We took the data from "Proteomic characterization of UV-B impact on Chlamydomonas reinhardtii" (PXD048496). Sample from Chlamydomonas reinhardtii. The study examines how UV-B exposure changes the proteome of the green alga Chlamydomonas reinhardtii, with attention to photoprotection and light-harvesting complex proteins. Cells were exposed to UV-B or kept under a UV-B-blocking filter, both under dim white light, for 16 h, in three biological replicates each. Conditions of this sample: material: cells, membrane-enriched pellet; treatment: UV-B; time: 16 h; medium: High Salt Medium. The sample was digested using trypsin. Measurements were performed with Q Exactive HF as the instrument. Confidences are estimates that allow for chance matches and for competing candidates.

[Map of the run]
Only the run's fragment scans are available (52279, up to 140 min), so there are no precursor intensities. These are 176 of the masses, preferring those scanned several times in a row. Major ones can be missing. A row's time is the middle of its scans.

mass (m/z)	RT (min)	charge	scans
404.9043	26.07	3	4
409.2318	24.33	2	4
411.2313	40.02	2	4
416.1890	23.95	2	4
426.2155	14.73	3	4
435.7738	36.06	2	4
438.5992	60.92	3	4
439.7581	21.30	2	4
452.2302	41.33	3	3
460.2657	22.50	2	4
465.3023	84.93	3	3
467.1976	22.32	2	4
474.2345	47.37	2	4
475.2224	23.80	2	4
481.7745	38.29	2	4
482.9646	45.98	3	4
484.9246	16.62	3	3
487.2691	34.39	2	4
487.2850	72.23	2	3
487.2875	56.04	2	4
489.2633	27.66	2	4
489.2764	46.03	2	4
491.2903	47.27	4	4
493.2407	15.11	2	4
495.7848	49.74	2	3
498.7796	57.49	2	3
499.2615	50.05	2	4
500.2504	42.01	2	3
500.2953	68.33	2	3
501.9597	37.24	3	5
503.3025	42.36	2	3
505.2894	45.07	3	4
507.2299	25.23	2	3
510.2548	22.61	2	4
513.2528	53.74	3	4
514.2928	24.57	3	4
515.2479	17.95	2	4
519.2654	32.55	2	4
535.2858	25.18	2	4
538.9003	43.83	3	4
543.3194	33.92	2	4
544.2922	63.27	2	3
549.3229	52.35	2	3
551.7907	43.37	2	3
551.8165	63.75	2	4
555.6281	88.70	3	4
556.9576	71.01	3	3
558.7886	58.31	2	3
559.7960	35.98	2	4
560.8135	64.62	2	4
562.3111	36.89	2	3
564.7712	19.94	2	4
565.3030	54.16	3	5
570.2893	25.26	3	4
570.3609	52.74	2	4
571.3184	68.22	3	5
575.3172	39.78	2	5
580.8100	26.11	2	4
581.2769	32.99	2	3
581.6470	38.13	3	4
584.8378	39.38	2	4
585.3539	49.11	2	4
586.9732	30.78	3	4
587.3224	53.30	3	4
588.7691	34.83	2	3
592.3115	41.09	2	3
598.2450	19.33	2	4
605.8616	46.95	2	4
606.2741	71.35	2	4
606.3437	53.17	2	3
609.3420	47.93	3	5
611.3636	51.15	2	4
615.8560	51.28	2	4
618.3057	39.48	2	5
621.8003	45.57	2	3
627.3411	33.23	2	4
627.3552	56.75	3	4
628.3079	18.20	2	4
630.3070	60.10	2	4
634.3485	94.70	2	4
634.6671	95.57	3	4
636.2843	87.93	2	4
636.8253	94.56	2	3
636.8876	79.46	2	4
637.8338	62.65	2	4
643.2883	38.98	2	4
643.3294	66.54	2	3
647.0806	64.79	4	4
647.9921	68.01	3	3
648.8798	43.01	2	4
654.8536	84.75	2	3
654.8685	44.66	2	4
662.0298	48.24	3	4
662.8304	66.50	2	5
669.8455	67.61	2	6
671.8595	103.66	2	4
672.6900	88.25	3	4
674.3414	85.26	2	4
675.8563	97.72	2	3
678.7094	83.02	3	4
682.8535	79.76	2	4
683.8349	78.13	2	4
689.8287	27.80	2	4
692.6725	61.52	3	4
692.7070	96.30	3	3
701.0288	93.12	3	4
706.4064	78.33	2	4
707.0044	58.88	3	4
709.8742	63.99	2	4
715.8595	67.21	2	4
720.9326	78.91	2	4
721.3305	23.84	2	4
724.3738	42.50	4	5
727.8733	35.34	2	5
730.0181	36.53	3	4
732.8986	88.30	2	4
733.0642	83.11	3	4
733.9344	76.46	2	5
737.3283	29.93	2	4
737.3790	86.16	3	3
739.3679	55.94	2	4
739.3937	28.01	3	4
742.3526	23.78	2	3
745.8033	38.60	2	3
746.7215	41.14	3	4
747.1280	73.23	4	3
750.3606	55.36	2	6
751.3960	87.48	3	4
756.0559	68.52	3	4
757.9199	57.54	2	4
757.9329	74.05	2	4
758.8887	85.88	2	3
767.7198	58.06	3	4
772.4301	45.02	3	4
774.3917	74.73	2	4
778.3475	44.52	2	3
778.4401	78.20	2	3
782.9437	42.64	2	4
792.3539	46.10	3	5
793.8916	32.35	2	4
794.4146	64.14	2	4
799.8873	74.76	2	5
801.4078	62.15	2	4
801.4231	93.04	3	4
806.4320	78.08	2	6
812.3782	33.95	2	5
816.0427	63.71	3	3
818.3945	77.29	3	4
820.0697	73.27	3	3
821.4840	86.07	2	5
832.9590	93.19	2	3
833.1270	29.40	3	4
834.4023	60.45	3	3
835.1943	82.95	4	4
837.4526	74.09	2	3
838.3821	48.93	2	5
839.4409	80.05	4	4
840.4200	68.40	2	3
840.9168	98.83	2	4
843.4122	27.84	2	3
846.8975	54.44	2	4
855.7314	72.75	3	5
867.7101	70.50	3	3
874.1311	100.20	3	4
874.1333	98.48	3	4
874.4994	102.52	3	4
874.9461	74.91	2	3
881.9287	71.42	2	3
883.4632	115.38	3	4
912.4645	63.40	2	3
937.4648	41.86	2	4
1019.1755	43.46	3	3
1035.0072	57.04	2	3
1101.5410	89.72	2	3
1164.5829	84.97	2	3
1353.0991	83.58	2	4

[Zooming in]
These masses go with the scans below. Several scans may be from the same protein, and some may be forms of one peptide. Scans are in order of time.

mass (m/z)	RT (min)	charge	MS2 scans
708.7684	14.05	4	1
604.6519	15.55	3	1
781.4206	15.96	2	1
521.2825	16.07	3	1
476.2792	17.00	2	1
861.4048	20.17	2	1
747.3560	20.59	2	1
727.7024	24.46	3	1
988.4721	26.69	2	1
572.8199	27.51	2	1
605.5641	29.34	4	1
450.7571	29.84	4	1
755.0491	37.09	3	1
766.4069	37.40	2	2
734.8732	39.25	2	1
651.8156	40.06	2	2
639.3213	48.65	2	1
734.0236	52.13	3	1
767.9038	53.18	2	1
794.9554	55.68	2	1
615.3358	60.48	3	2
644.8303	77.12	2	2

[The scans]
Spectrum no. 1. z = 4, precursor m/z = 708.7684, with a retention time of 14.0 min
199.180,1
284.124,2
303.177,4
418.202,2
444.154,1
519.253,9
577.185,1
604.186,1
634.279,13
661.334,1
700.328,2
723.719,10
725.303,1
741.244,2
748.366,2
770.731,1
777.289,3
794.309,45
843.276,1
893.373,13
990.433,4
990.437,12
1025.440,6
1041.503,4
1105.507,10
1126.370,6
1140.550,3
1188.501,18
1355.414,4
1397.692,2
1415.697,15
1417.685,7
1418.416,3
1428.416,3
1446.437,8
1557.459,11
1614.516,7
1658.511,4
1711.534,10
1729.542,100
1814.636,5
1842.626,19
Fragment matches:
284.124  int PAD
303.177  y3+
418.202  y4+
444.154  int C[+57.0215]PAD
519.253  y5+
577.185  b14+++
634.279  y6+
723.719  b11++
777.289  y7-NH3+
794.309  y7+
893.373  y8+
990.433  y9+
1126.370  b9+
1428.416  b11-H2O+
1446.437  b11+
1614.516  b13+
1711.534  b14-H2O+
1729.542  b14+
1814.636  a15+
1842.626  b15+
Call: ATC[+57.0215]C[+57.0215]DDHEHC[+57.0215]C[+57.0215]PADLPVC[+57.0215]DTDAGR
ID confidence: 90%

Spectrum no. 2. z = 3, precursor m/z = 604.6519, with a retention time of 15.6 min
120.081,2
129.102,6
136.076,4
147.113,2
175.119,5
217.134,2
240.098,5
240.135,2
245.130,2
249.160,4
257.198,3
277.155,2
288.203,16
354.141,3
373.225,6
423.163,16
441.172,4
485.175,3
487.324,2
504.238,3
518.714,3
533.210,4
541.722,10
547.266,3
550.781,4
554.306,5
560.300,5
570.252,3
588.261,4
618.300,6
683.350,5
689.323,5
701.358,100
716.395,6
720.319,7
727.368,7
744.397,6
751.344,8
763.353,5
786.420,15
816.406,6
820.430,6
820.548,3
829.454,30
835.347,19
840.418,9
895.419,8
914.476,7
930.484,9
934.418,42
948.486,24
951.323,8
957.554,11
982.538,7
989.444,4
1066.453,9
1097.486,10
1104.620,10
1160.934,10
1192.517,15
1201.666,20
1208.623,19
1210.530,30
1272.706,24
Fragment matches:
120.081  immonium F
175.119  y1+
217.134  int PF-CO
240.098  b2+
245.130  int PF
257.198  int KK
288.203  y2+
354.141  b3+
373.225  int PFK
423.163  b4-H2O+
441.172  b4+
683.350  y6-H2O+
701.358  y6+
829.454  y7+
957.554  y8+
1104.620  y9+
1201.666  y10+
1272.706  y11+
Call: [-17.0265]-QQNSVAPFKKPSNDLR
ID confidence: 99%

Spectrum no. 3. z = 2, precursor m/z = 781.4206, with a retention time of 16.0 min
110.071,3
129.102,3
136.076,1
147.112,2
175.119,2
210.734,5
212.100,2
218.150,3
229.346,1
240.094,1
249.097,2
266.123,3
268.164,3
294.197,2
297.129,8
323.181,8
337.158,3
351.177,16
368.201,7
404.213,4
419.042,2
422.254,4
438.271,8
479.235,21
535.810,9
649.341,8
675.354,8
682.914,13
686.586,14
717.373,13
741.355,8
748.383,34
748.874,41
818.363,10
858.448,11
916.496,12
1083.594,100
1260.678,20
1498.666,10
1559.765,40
Fragment matches:
110.071  immonium H
129.102  y1-H2O+
147.112  y1+
218.150  y2+
268.164  int PVA
323.181  a4+
337.158  int AHQ
351.177  b4+
404.213  y4+
438.271  int PVAVA
479.235  b5+
675.354  b7+
717.373  y7+
916.496  b10+
1083.594  y11+
Call: AAAHQPVAVAIEADAK
ID confidence: 99%

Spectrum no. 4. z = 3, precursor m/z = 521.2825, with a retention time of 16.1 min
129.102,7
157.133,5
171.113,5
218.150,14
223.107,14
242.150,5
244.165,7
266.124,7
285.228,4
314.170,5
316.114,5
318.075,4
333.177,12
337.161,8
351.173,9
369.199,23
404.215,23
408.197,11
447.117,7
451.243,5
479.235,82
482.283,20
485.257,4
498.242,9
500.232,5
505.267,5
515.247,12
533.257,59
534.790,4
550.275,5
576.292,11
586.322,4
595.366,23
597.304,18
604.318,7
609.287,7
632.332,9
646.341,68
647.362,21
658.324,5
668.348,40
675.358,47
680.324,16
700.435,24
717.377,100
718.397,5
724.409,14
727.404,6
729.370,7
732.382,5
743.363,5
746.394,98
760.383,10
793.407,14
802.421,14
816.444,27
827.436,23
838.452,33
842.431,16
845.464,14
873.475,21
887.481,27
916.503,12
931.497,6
The same neutral mass as scan 3, in a different charge state and at about the same time. The peaks in common include scan 3's b4+, b5+, b7+, b10+, y2+, y4+ and y7+.
Fragment matches:
129.102  y1-H2O+
171.113  int VA
218.150  y2+
242.150  int AVA
266.124  int HQ
314.170  int AIE
316.114  int EAD
333.177  y3+
337.161  int AHQ
351.173  b4+
404.215  y4+
408.197  int AAHQ
451.243  a5+
479.235  b5+
515.247  y5-H2O+
533.257  y5+
576.292  b6+
646.341  y6+
647.362  a7+
658.324  b7-NH3+
675.358  b7+
717.377  y7+
718.397  a8+
729.370  b8-NH3+
746.394  b8+
816.444  y8+
845.464  b9+
887.481  y9+
916.503  b10+
Call: AAAHQPVAVAIEADAK
ID confidence: 99%

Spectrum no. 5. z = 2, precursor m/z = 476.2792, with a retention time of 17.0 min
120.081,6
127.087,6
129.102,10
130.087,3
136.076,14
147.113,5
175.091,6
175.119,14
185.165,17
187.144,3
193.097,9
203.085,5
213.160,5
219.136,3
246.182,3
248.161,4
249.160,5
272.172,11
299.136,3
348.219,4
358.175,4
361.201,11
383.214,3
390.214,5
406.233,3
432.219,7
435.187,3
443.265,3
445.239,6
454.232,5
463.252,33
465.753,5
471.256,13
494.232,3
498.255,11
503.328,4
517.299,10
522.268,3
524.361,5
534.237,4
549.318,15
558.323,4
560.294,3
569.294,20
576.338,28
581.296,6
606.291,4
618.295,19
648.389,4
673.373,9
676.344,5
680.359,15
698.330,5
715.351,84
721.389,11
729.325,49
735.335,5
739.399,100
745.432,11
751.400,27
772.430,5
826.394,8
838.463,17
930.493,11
Fragment matches:
129.102  y1-H2O+
130.087  y1-NH3+
136.076  immonium Y
147.113  y1+
185.165  a2+
213.160  b2+
248.161  y2+
361.201  y7-H2O++
406.233  y4+
445.239  y5-H2O+
463.252  y5+
558.323  y6-H2O+
576.338  y6+
721.389  y7-H2O+
739.399  y7+
838.463  y8+
Call: IVYLGGTTK
ID confidence: 99%

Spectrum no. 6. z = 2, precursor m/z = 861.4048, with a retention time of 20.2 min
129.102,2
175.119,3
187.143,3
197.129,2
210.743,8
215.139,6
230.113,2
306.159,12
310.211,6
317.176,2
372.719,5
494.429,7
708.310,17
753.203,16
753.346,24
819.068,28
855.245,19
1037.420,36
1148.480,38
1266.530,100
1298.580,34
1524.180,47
Fragment matches:
175.119  y1+
187.143  a2+
197.129  b2-H2O+
215.139  b2+
230.113  int QT
306.159  y2+
310.211  b3-H2O+
1037.420  y9+
1266.530  y11+
Call: ITLQTQEEATDADMR
ID confidence: 90%

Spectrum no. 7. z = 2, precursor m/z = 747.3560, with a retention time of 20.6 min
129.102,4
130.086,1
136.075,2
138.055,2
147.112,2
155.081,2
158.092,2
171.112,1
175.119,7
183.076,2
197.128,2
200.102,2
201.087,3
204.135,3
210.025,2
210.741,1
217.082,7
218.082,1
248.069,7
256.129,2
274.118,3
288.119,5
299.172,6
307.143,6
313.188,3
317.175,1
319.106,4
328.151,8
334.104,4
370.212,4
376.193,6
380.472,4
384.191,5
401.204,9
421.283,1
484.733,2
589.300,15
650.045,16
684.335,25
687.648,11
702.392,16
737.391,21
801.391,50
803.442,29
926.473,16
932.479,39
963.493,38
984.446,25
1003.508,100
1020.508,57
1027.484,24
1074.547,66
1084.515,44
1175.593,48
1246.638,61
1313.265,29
Fragment matches:
158.092  y1-NH3+
175.119  y1+
183.076  int AE-H2O
201.087  int AE
248.069  b2+
319.106  b3+
376.193  y4+
589.300  y7+
702.392  y8+
803.442  y9+
932.479  y10+
1003.508  y11+
1074.547  y12+
1175.593  y13+
1246.638  y14+
Call: SC[+57.0215]ATAAETLAAASGGR
ID confidence: 99%

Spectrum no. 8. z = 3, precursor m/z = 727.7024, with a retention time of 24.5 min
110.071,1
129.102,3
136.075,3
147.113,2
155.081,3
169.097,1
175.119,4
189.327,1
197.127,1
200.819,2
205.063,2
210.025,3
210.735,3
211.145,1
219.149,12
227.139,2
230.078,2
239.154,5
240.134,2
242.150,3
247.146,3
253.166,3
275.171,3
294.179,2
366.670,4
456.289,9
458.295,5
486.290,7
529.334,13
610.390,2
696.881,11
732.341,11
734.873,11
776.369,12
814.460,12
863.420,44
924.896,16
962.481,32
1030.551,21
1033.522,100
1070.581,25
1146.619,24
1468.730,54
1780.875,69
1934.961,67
Fragment matches:
110.071  immonium H
155.081  int GP
175.119  y1+
219.149  a2+
247.146  b2+
863.420  y8+
962.481  y9+
1033.522  y10+
1146.619  y11+
1780.875  y17+
1934.961  y19+
Call: FVGPPSEPSHIAVSTNSEAVR
ID confidence: 90%

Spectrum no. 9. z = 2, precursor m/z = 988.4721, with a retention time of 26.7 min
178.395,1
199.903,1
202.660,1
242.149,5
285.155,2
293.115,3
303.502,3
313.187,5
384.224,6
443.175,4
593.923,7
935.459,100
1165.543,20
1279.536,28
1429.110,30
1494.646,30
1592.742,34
Fragment matches:
242.149  b3+
313.187  b4+
384.224  b5+
935.459  y9+
Call: AAVAAVDVDNDPYGEAGVSR
ID confidence: 90%

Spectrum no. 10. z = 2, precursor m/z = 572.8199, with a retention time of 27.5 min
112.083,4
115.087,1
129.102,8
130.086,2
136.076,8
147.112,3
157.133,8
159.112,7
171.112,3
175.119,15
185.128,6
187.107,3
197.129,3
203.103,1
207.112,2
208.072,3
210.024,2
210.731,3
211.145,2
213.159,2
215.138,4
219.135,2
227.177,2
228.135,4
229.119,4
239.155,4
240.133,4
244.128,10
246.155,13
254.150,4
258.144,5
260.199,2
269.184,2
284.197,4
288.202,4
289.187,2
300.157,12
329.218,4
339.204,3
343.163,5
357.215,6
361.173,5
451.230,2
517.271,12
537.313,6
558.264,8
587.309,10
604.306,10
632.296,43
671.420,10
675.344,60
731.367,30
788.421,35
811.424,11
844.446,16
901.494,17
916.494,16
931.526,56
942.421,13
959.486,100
Fragment matches:
159.112  a2+
175.119  y1+
187.107  b2+
244.128  b3+
246.155  y2+
284.197  int GLL
329.218  a4+
339.204  b4-H2O+
357.215  b4+
604.306  y6+
675.344  y7+
788.421  y8+
901.494  y9+
Call: SVGLLAATADAR
ID confidence: 99%

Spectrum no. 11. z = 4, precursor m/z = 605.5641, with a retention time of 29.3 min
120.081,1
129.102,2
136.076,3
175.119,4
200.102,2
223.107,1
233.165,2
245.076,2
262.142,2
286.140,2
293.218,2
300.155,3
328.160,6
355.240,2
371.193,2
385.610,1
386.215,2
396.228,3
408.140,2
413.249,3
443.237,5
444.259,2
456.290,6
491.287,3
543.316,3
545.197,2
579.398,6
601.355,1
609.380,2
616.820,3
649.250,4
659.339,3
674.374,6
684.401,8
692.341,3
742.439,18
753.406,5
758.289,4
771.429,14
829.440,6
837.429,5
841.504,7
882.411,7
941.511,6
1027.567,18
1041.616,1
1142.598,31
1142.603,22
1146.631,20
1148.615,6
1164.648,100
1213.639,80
Fragment matches:
120.081  b2-NH3++
129.102  y1-H2O+
136.076  immonium Y
355.240  b3+
386.215  b7++
456.290  b4+
684.401  b6+
753.406  b7-H2O+
771.429  b7+
1142.603  y10+
Call: RVVTIDSYEDVPENDEVALKK
ID confidence: 90%

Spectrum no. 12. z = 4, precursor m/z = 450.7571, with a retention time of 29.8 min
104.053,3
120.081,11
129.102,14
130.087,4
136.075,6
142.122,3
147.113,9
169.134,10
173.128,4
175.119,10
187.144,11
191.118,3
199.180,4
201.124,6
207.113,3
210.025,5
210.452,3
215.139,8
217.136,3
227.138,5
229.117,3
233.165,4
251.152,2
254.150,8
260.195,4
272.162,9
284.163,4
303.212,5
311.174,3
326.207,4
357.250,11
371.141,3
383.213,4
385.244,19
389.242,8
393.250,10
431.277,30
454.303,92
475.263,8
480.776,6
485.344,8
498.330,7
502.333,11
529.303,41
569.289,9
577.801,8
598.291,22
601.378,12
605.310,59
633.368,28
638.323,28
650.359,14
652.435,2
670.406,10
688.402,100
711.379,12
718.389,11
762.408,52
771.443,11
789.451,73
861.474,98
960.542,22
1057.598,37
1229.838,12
Fragment matches:
104.053  immonium M
173.128  a2+
175.119  y1+
201.124  b2+
254.150  b3-H2O+
272.162  b3+
303.212  y2+
357.250  a4+
385.244  b4+
480.776  y8++
498.330  b5+
529.303  y9++
577.801  y10-NH3++
633.368  y5+
762.408  y6+
861.474  y7+
960.542  y8+
1057.598  y9+
Call: LSALIMNPVVESDKKR
ID confidence: 99%

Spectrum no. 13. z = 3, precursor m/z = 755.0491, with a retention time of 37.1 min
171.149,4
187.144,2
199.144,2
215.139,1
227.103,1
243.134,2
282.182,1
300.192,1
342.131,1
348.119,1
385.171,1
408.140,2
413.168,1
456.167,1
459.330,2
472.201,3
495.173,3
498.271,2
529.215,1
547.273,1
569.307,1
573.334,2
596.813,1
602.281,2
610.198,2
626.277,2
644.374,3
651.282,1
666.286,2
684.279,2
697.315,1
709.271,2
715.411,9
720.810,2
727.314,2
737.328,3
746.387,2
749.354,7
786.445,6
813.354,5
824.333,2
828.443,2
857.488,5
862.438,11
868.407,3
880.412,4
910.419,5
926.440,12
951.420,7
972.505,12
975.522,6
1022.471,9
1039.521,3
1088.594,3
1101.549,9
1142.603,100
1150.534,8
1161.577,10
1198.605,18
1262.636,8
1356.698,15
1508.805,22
Against scan 11, the neutral mass is about 156.10 Da lighter. The peaks in common include scan 11's y10+. Moved by the same mass: that scan's b3+ to 199.144 (b2+ here), b4+ to 300.192 (b3+ here).
Fragment matches:
171.149  a2+
199.144  b2+
282.182  b3-H2O+
300.192  b3+
408.140  int YED
459.330  y4+
495.173  int DSYE
684.279  int PENDEV
1022.471  b9+
1142.603  y10+
1356.698  y12+
Call: VVTIDSYEDVPENDEVALKK
ID confidence: 90%
Looks chimeric with: SPTGEIIFGGETM[+15.9949]R/2 at m/z 755.86, with b5+ 472.201, y6+ 666.286, y7+ 813.354, y8+ 926.440, y9+ 1039.521

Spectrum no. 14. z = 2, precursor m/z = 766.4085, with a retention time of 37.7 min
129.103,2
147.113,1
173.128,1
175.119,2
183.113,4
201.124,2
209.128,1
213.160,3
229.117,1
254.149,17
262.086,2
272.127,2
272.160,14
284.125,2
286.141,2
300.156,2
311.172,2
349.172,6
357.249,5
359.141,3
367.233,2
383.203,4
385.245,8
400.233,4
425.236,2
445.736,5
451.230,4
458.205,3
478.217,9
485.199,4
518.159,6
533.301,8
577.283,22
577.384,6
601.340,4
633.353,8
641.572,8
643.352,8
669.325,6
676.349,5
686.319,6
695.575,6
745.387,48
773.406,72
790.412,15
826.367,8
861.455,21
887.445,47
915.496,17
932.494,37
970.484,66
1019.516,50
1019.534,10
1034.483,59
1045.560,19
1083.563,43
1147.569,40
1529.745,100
Compared with scan 12, the neutral mass is about 268.20 Da lighter. Recurring here: scan 12's b2+, b3+ and b4+.
Fragment matches:
129.103  y1-H2O+
147.113  y1+
173.128  a2+
183.113  b2-H2O+
201.124  b2+
254.149  b3-H2O+
272.160  b3+
311.172  int NPV
349.172  y3+
357.249  a4+
359.141  int M[+15.9949]NP
367.233  b4-H2O+
385.245  b4+
458.205  int M[+15.9949]NPV
478.217  y4+
577.283  y5+
676.349  y6+
773.406  y7+
887.445  y8+
970.484  y9-CH4SO+
1034.483  y9+
1083.563  y10-CH4SO+
1147.569  y10+
Call: LSALIM[+15.9949]NPVVESDK
ID confidence: 99%

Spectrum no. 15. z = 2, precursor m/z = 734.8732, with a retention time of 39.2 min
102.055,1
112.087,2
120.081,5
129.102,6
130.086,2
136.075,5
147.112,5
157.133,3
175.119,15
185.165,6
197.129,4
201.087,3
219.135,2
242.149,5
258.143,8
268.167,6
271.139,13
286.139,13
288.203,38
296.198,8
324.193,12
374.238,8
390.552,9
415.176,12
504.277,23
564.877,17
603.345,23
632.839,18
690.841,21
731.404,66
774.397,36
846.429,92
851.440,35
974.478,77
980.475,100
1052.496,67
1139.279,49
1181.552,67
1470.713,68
Fragment matches:
112.087  immonium R-NH3
175.119  y1+
197.129  a2+
271.139  int VGN
288.203  y2+
296.198  a3+
324.193  b3+
504.277  y4+
603.345  y5+
731.404  y6+
846.429  y7+
974.478  y8+
1181.552  b11+
Call: [-17.0265]-QLVGNQDQVTDLR
ID confidence: 99%

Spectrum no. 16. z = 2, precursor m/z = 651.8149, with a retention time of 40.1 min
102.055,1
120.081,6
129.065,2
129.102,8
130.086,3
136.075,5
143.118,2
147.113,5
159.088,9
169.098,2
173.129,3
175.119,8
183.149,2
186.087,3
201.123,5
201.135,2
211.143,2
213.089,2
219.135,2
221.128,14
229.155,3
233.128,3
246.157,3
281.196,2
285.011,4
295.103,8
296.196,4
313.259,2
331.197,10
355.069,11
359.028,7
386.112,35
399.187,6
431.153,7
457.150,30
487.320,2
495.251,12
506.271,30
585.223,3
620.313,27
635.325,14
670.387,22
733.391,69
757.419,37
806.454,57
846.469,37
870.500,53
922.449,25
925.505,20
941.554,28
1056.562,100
Fragment matches:
136.075  immonium Y
175.119  y1+
246.157  y2+
386.112  b3+
457.150  b4+
506.271  y4+
620.313  y5+
733.391  y6+
Call: [-17.0265]-QC[+57.0215]NAILNPYAR
ID confidence: 99%

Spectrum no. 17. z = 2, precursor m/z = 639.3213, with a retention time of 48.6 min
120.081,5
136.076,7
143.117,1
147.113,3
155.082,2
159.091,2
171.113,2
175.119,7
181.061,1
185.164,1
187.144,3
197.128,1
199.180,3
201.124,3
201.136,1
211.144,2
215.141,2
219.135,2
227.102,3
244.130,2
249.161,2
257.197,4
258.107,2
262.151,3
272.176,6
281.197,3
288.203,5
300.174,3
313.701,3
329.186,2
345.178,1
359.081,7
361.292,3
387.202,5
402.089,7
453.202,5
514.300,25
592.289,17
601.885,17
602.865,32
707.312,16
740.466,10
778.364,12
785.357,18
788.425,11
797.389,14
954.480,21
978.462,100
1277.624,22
Fragment matches:
159.091  immonium W
175.119  y1+
201.124  int SL
272.176  a2+
288.203  y2+
300.174  b2+
387.202  b3+
592.289  y5+
707.312  y6+
778.364  y7+
978.462  y9+
1277.624  parent+
Call: LWSLADGSC[+57.0215]LR
ID confidence: 99%

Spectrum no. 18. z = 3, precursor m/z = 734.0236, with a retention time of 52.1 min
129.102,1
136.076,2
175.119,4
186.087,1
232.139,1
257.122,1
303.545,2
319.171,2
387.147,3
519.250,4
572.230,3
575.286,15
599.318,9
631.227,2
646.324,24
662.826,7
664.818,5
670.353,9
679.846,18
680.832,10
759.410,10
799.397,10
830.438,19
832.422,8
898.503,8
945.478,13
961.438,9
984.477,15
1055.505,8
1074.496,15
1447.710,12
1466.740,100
Fragment matches:
175.119  y1+
186.087  int GQ
232.139  y2+
257.122  int GQA
319.171  y3+
387.147  int EAEG
519.250  b10-H2O++
575.286  y6+
599.318  b5+
646.324  y7+
670.353  b6+
759.410  y8+
799.397  b7+
830.438  y9+
945.478  y10+
984.477  b9+
1055.505  b10+
1074.496  y11+
Call: RAELEAEGQAAEDALANAASGR
ID confidence: 99%

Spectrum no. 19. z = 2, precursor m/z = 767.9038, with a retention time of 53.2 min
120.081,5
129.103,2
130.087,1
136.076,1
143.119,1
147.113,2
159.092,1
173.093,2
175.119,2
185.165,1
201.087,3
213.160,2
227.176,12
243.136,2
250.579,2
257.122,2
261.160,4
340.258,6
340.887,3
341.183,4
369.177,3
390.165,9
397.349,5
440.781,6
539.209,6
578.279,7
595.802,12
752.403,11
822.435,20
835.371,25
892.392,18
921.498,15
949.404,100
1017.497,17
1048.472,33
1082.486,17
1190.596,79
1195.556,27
Fragment matches:
120.081  immonium F
129.103  y1-H2O+
130.087  y1-NH3+
147.113  y1+
227.176  b2+
261.160  int LF
340.258  b3+
578.279  y6+
835.371  y8+
892.392  y9+
949.404  y10+
1048.472  y11+
1195.556  y12+
Call: ILLFVGGPC[+57.0215]TEGSGK
ID confidence: 99%

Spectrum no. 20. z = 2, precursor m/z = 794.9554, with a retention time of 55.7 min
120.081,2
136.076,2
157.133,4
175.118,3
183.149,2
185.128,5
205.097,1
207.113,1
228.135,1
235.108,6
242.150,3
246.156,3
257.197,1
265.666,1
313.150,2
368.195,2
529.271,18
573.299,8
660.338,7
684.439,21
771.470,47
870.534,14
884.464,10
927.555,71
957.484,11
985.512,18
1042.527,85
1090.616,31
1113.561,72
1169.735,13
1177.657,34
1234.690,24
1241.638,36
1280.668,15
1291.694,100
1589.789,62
Fragment matches:
136.076  immonium Y
157.133  a2+
175.118  y1+
185.128  b2+
228.135  int IGG
684.439  y6+
771.470  y7+
870.534  y8+
927.555  y9+
1090.616  y10+
1177.657  y11+
1234.690  y12+
1291.694  y13+
Call: AIIGGSYGVSPTLVVR
ID confidence: 99%

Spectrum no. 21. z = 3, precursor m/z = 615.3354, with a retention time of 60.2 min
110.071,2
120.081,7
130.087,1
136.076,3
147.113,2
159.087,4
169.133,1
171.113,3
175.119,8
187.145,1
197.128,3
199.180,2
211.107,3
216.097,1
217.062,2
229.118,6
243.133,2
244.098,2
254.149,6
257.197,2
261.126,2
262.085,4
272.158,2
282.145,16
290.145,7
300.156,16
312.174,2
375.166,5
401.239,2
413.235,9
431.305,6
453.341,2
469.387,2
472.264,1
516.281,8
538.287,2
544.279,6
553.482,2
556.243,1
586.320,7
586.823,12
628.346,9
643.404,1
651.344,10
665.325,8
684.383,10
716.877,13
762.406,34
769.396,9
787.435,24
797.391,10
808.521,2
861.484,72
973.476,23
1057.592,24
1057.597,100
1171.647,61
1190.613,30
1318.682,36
Compared with scan 12, the neutral mass is about 43.99 Da heavier. The peaks in common include that scan's y1+, y6+, y7+ and y9+.
Fragment matches:
169.133  int PV-CO
175.119  y1+
197.128  int PV
211.107  b2-H2O+
229.118  b2+
257.197  int KK
261.126  int IM[+15.9949]
262.085  int M[+15.9949]N
272.158  a3+
282.145  b3-H2O+
300.156  b3+
375.166  int IM[+15.9949]N
413.235  b4+
431.305  y3+
472.264  y8-NH3++
586.320  y10++
762.406  y6+
769.396  b7-H2O+
861.484  y7+
1057.597  y9+
1171.647  y10+
1318.682  y11+
Call: [+27.9949]-LSALIM[+15.9949]NPVVESDKKR
ID confidence: 85%
Runners-up: another sequence or form (confidence 15%)

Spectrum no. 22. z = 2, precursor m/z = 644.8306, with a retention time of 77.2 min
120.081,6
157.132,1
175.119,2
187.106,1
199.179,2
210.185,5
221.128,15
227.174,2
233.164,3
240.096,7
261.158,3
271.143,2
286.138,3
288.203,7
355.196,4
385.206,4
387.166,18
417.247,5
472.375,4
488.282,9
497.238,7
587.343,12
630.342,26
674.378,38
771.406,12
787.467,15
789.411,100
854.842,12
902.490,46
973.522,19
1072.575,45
Fragment matches:
120.081  immonium F
175.119  y1+
187.106  int SV
233.164  int FL-CO
240.096  b2+
261.158  int FL
288.203  y2+
387.166  b3+
417.247  y3+
488.282  y4+
587.343  y5+
674.378  y6+
771.406  y7-H2O+
789.411  y7+
902.490  y8+
Call: [-17.0265]-QQFLDSVAELR
ID confidence: 99%

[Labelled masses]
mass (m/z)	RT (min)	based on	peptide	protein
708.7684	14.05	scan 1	ATC[+57.0215]C[+57.0215]DDHEHC[+57.0215]C[+57.0215]PADLPVC[+57.0215]DTDAGR	Uncharacterized protein (A0A2K3DFE4)
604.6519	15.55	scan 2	[-17.0265]-QQNSVAPFKKPSNDLR	Desiccation-related protein PCC13-62 (A8HQR8)
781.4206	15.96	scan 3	AAAHQPVAVAIEADAK	Uncharacterized protein (A0A2K3DFE4)
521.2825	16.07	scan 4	AAAHQPVAVAIEADAK	Uncharacterized protein (A0A2K3DFE4)
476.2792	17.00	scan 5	IVYLGGTTK	Desiccation-related protein PCC13-62 (A8HQR8)
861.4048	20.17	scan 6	ITLQTQEEATDADMR	Glucose-6-phosphate 1-epimerase (A0A2K3DSM7)
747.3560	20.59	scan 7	SC[+57.0215]ATAAETLAAASGGR	Acyl-coenzyme A oxidase (A0A2K3CU56)
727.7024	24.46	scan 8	FVGPPSEPSHIAVSTNSEAVR	U3 small nucleolar RNA-associated protein 13 C-terminal domain-containing protein (A0A2K3DKU8)
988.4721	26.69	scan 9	AAVAAVDVDNDPYGEAGVSR	U3 small nucleolar RNA-associated protein 13 C-terminal domain-containing protein (A0A2K3DKU8)
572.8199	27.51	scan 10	SVGLLAATADAR	U3 small nucleolar RNA-associated protein 13 C-terminal domain-containing protein (A0A2K3DKU8)
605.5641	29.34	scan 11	RVVTIDSYEDVPENDEVALKK	Uncharacterized protein (A0A2K3DFE4)
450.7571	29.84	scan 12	LSALIMNPVVESDKKR	ATPD
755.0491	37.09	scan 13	VVTIDSYEDVPENDEVALKK	Uncharacterized protein (A0A2K3DFE4)
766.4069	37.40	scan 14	LSALIM[+15.9949]NPVVESDK	ATPD
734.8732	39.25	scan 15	[-17.0265]-QLVGNQDQVTDLR	U3 small nucleolar RNA-associated protein 13 C-terminal domain-containing protein (A0A2K3DKU8)
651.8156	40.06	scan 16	[-17.0265]-QC[+57.0215]NAILNPYAR	Protein transport protein SEC23 (A8JH39)
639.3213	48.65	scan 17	LWSLADGSC[+57.0215]LR	U3 small nucleolar RNA-associated protein 13 C-terminal domain-containing protein (A0A2K3DKU8)
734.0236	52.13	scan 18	RAELEAEGQAAEDALANAASGR	Glucose-6-phosphate 1-epimerase (A0A2K3DSM7)
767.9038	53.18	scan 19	ILLFVGGPC[+57.0215]TEGSGK	Protein transport protein SEC23 (A8JH39)
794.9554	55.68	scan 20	AIIGGSYGVSPTLVVR	Uncharacterized protein (A0A2K3DPD0)
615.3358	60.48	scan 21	[+27.9949]-LSALIM[+15.9949]NPVVESDKKR	ATPD
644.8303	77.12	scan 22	[-17.0265]-QQFLDSVAELR	Uncharacterized protein (A0A2K3DPD0)

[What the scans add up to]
- Scans 1, 3, 4, 11 and 13: 4 peptides of Uncharacterized protein (CHLRE_09g407700v5, A0A2K3DFE4). These scans cover residues 238-274 and 423-446 of its 501 residues.
- Scans 2 and 5: 2 peptides of Desiccation-related protein PCC13-62 (CHLRE_01g033300v5, A8HQR8). These scans cover residues 200-215 and 273-281 of its 296 residues.
- Scans 6 and 18: 2 peptides of Glucose-6-phosphate 1-epimerase (CHLRE_05g234651v5, A0A2K3DSM7). These scans cover residues 292-306 and 340-361 of its 648 residues.
- Scans 8, 9, 10, 15 and 17: 5 peptides of U3 small nucleolar RNA-associated protein 13 C-terminal domain-containing protein (CHLRE_07g344050v5, A0A2K3DKU8). These scans cover residues 365-376, 396-429, 652-662 and 960-979 of its 1453 residues.
- Scans 12, 14 and 21: 2 peptides of ATP synthase delta chain, chloroplastic (ATPD, Q42687). These scans cover residues 76-91 of its 219 residues.
- Scans 16 and 19: 2 peptides of Protein transport protein SEC23 (CHLRE_03g180850v5, A8JH39). These scans cover residues 58-68 and 285-299 of its 762 residues.
- Scans 20 and 22: 2 peptides of Uncharacterized protein (CHLRE_06g278264v5, A0A2K3DPD0). These scans cover residues 113-123 and 277-292 of its 379 residues.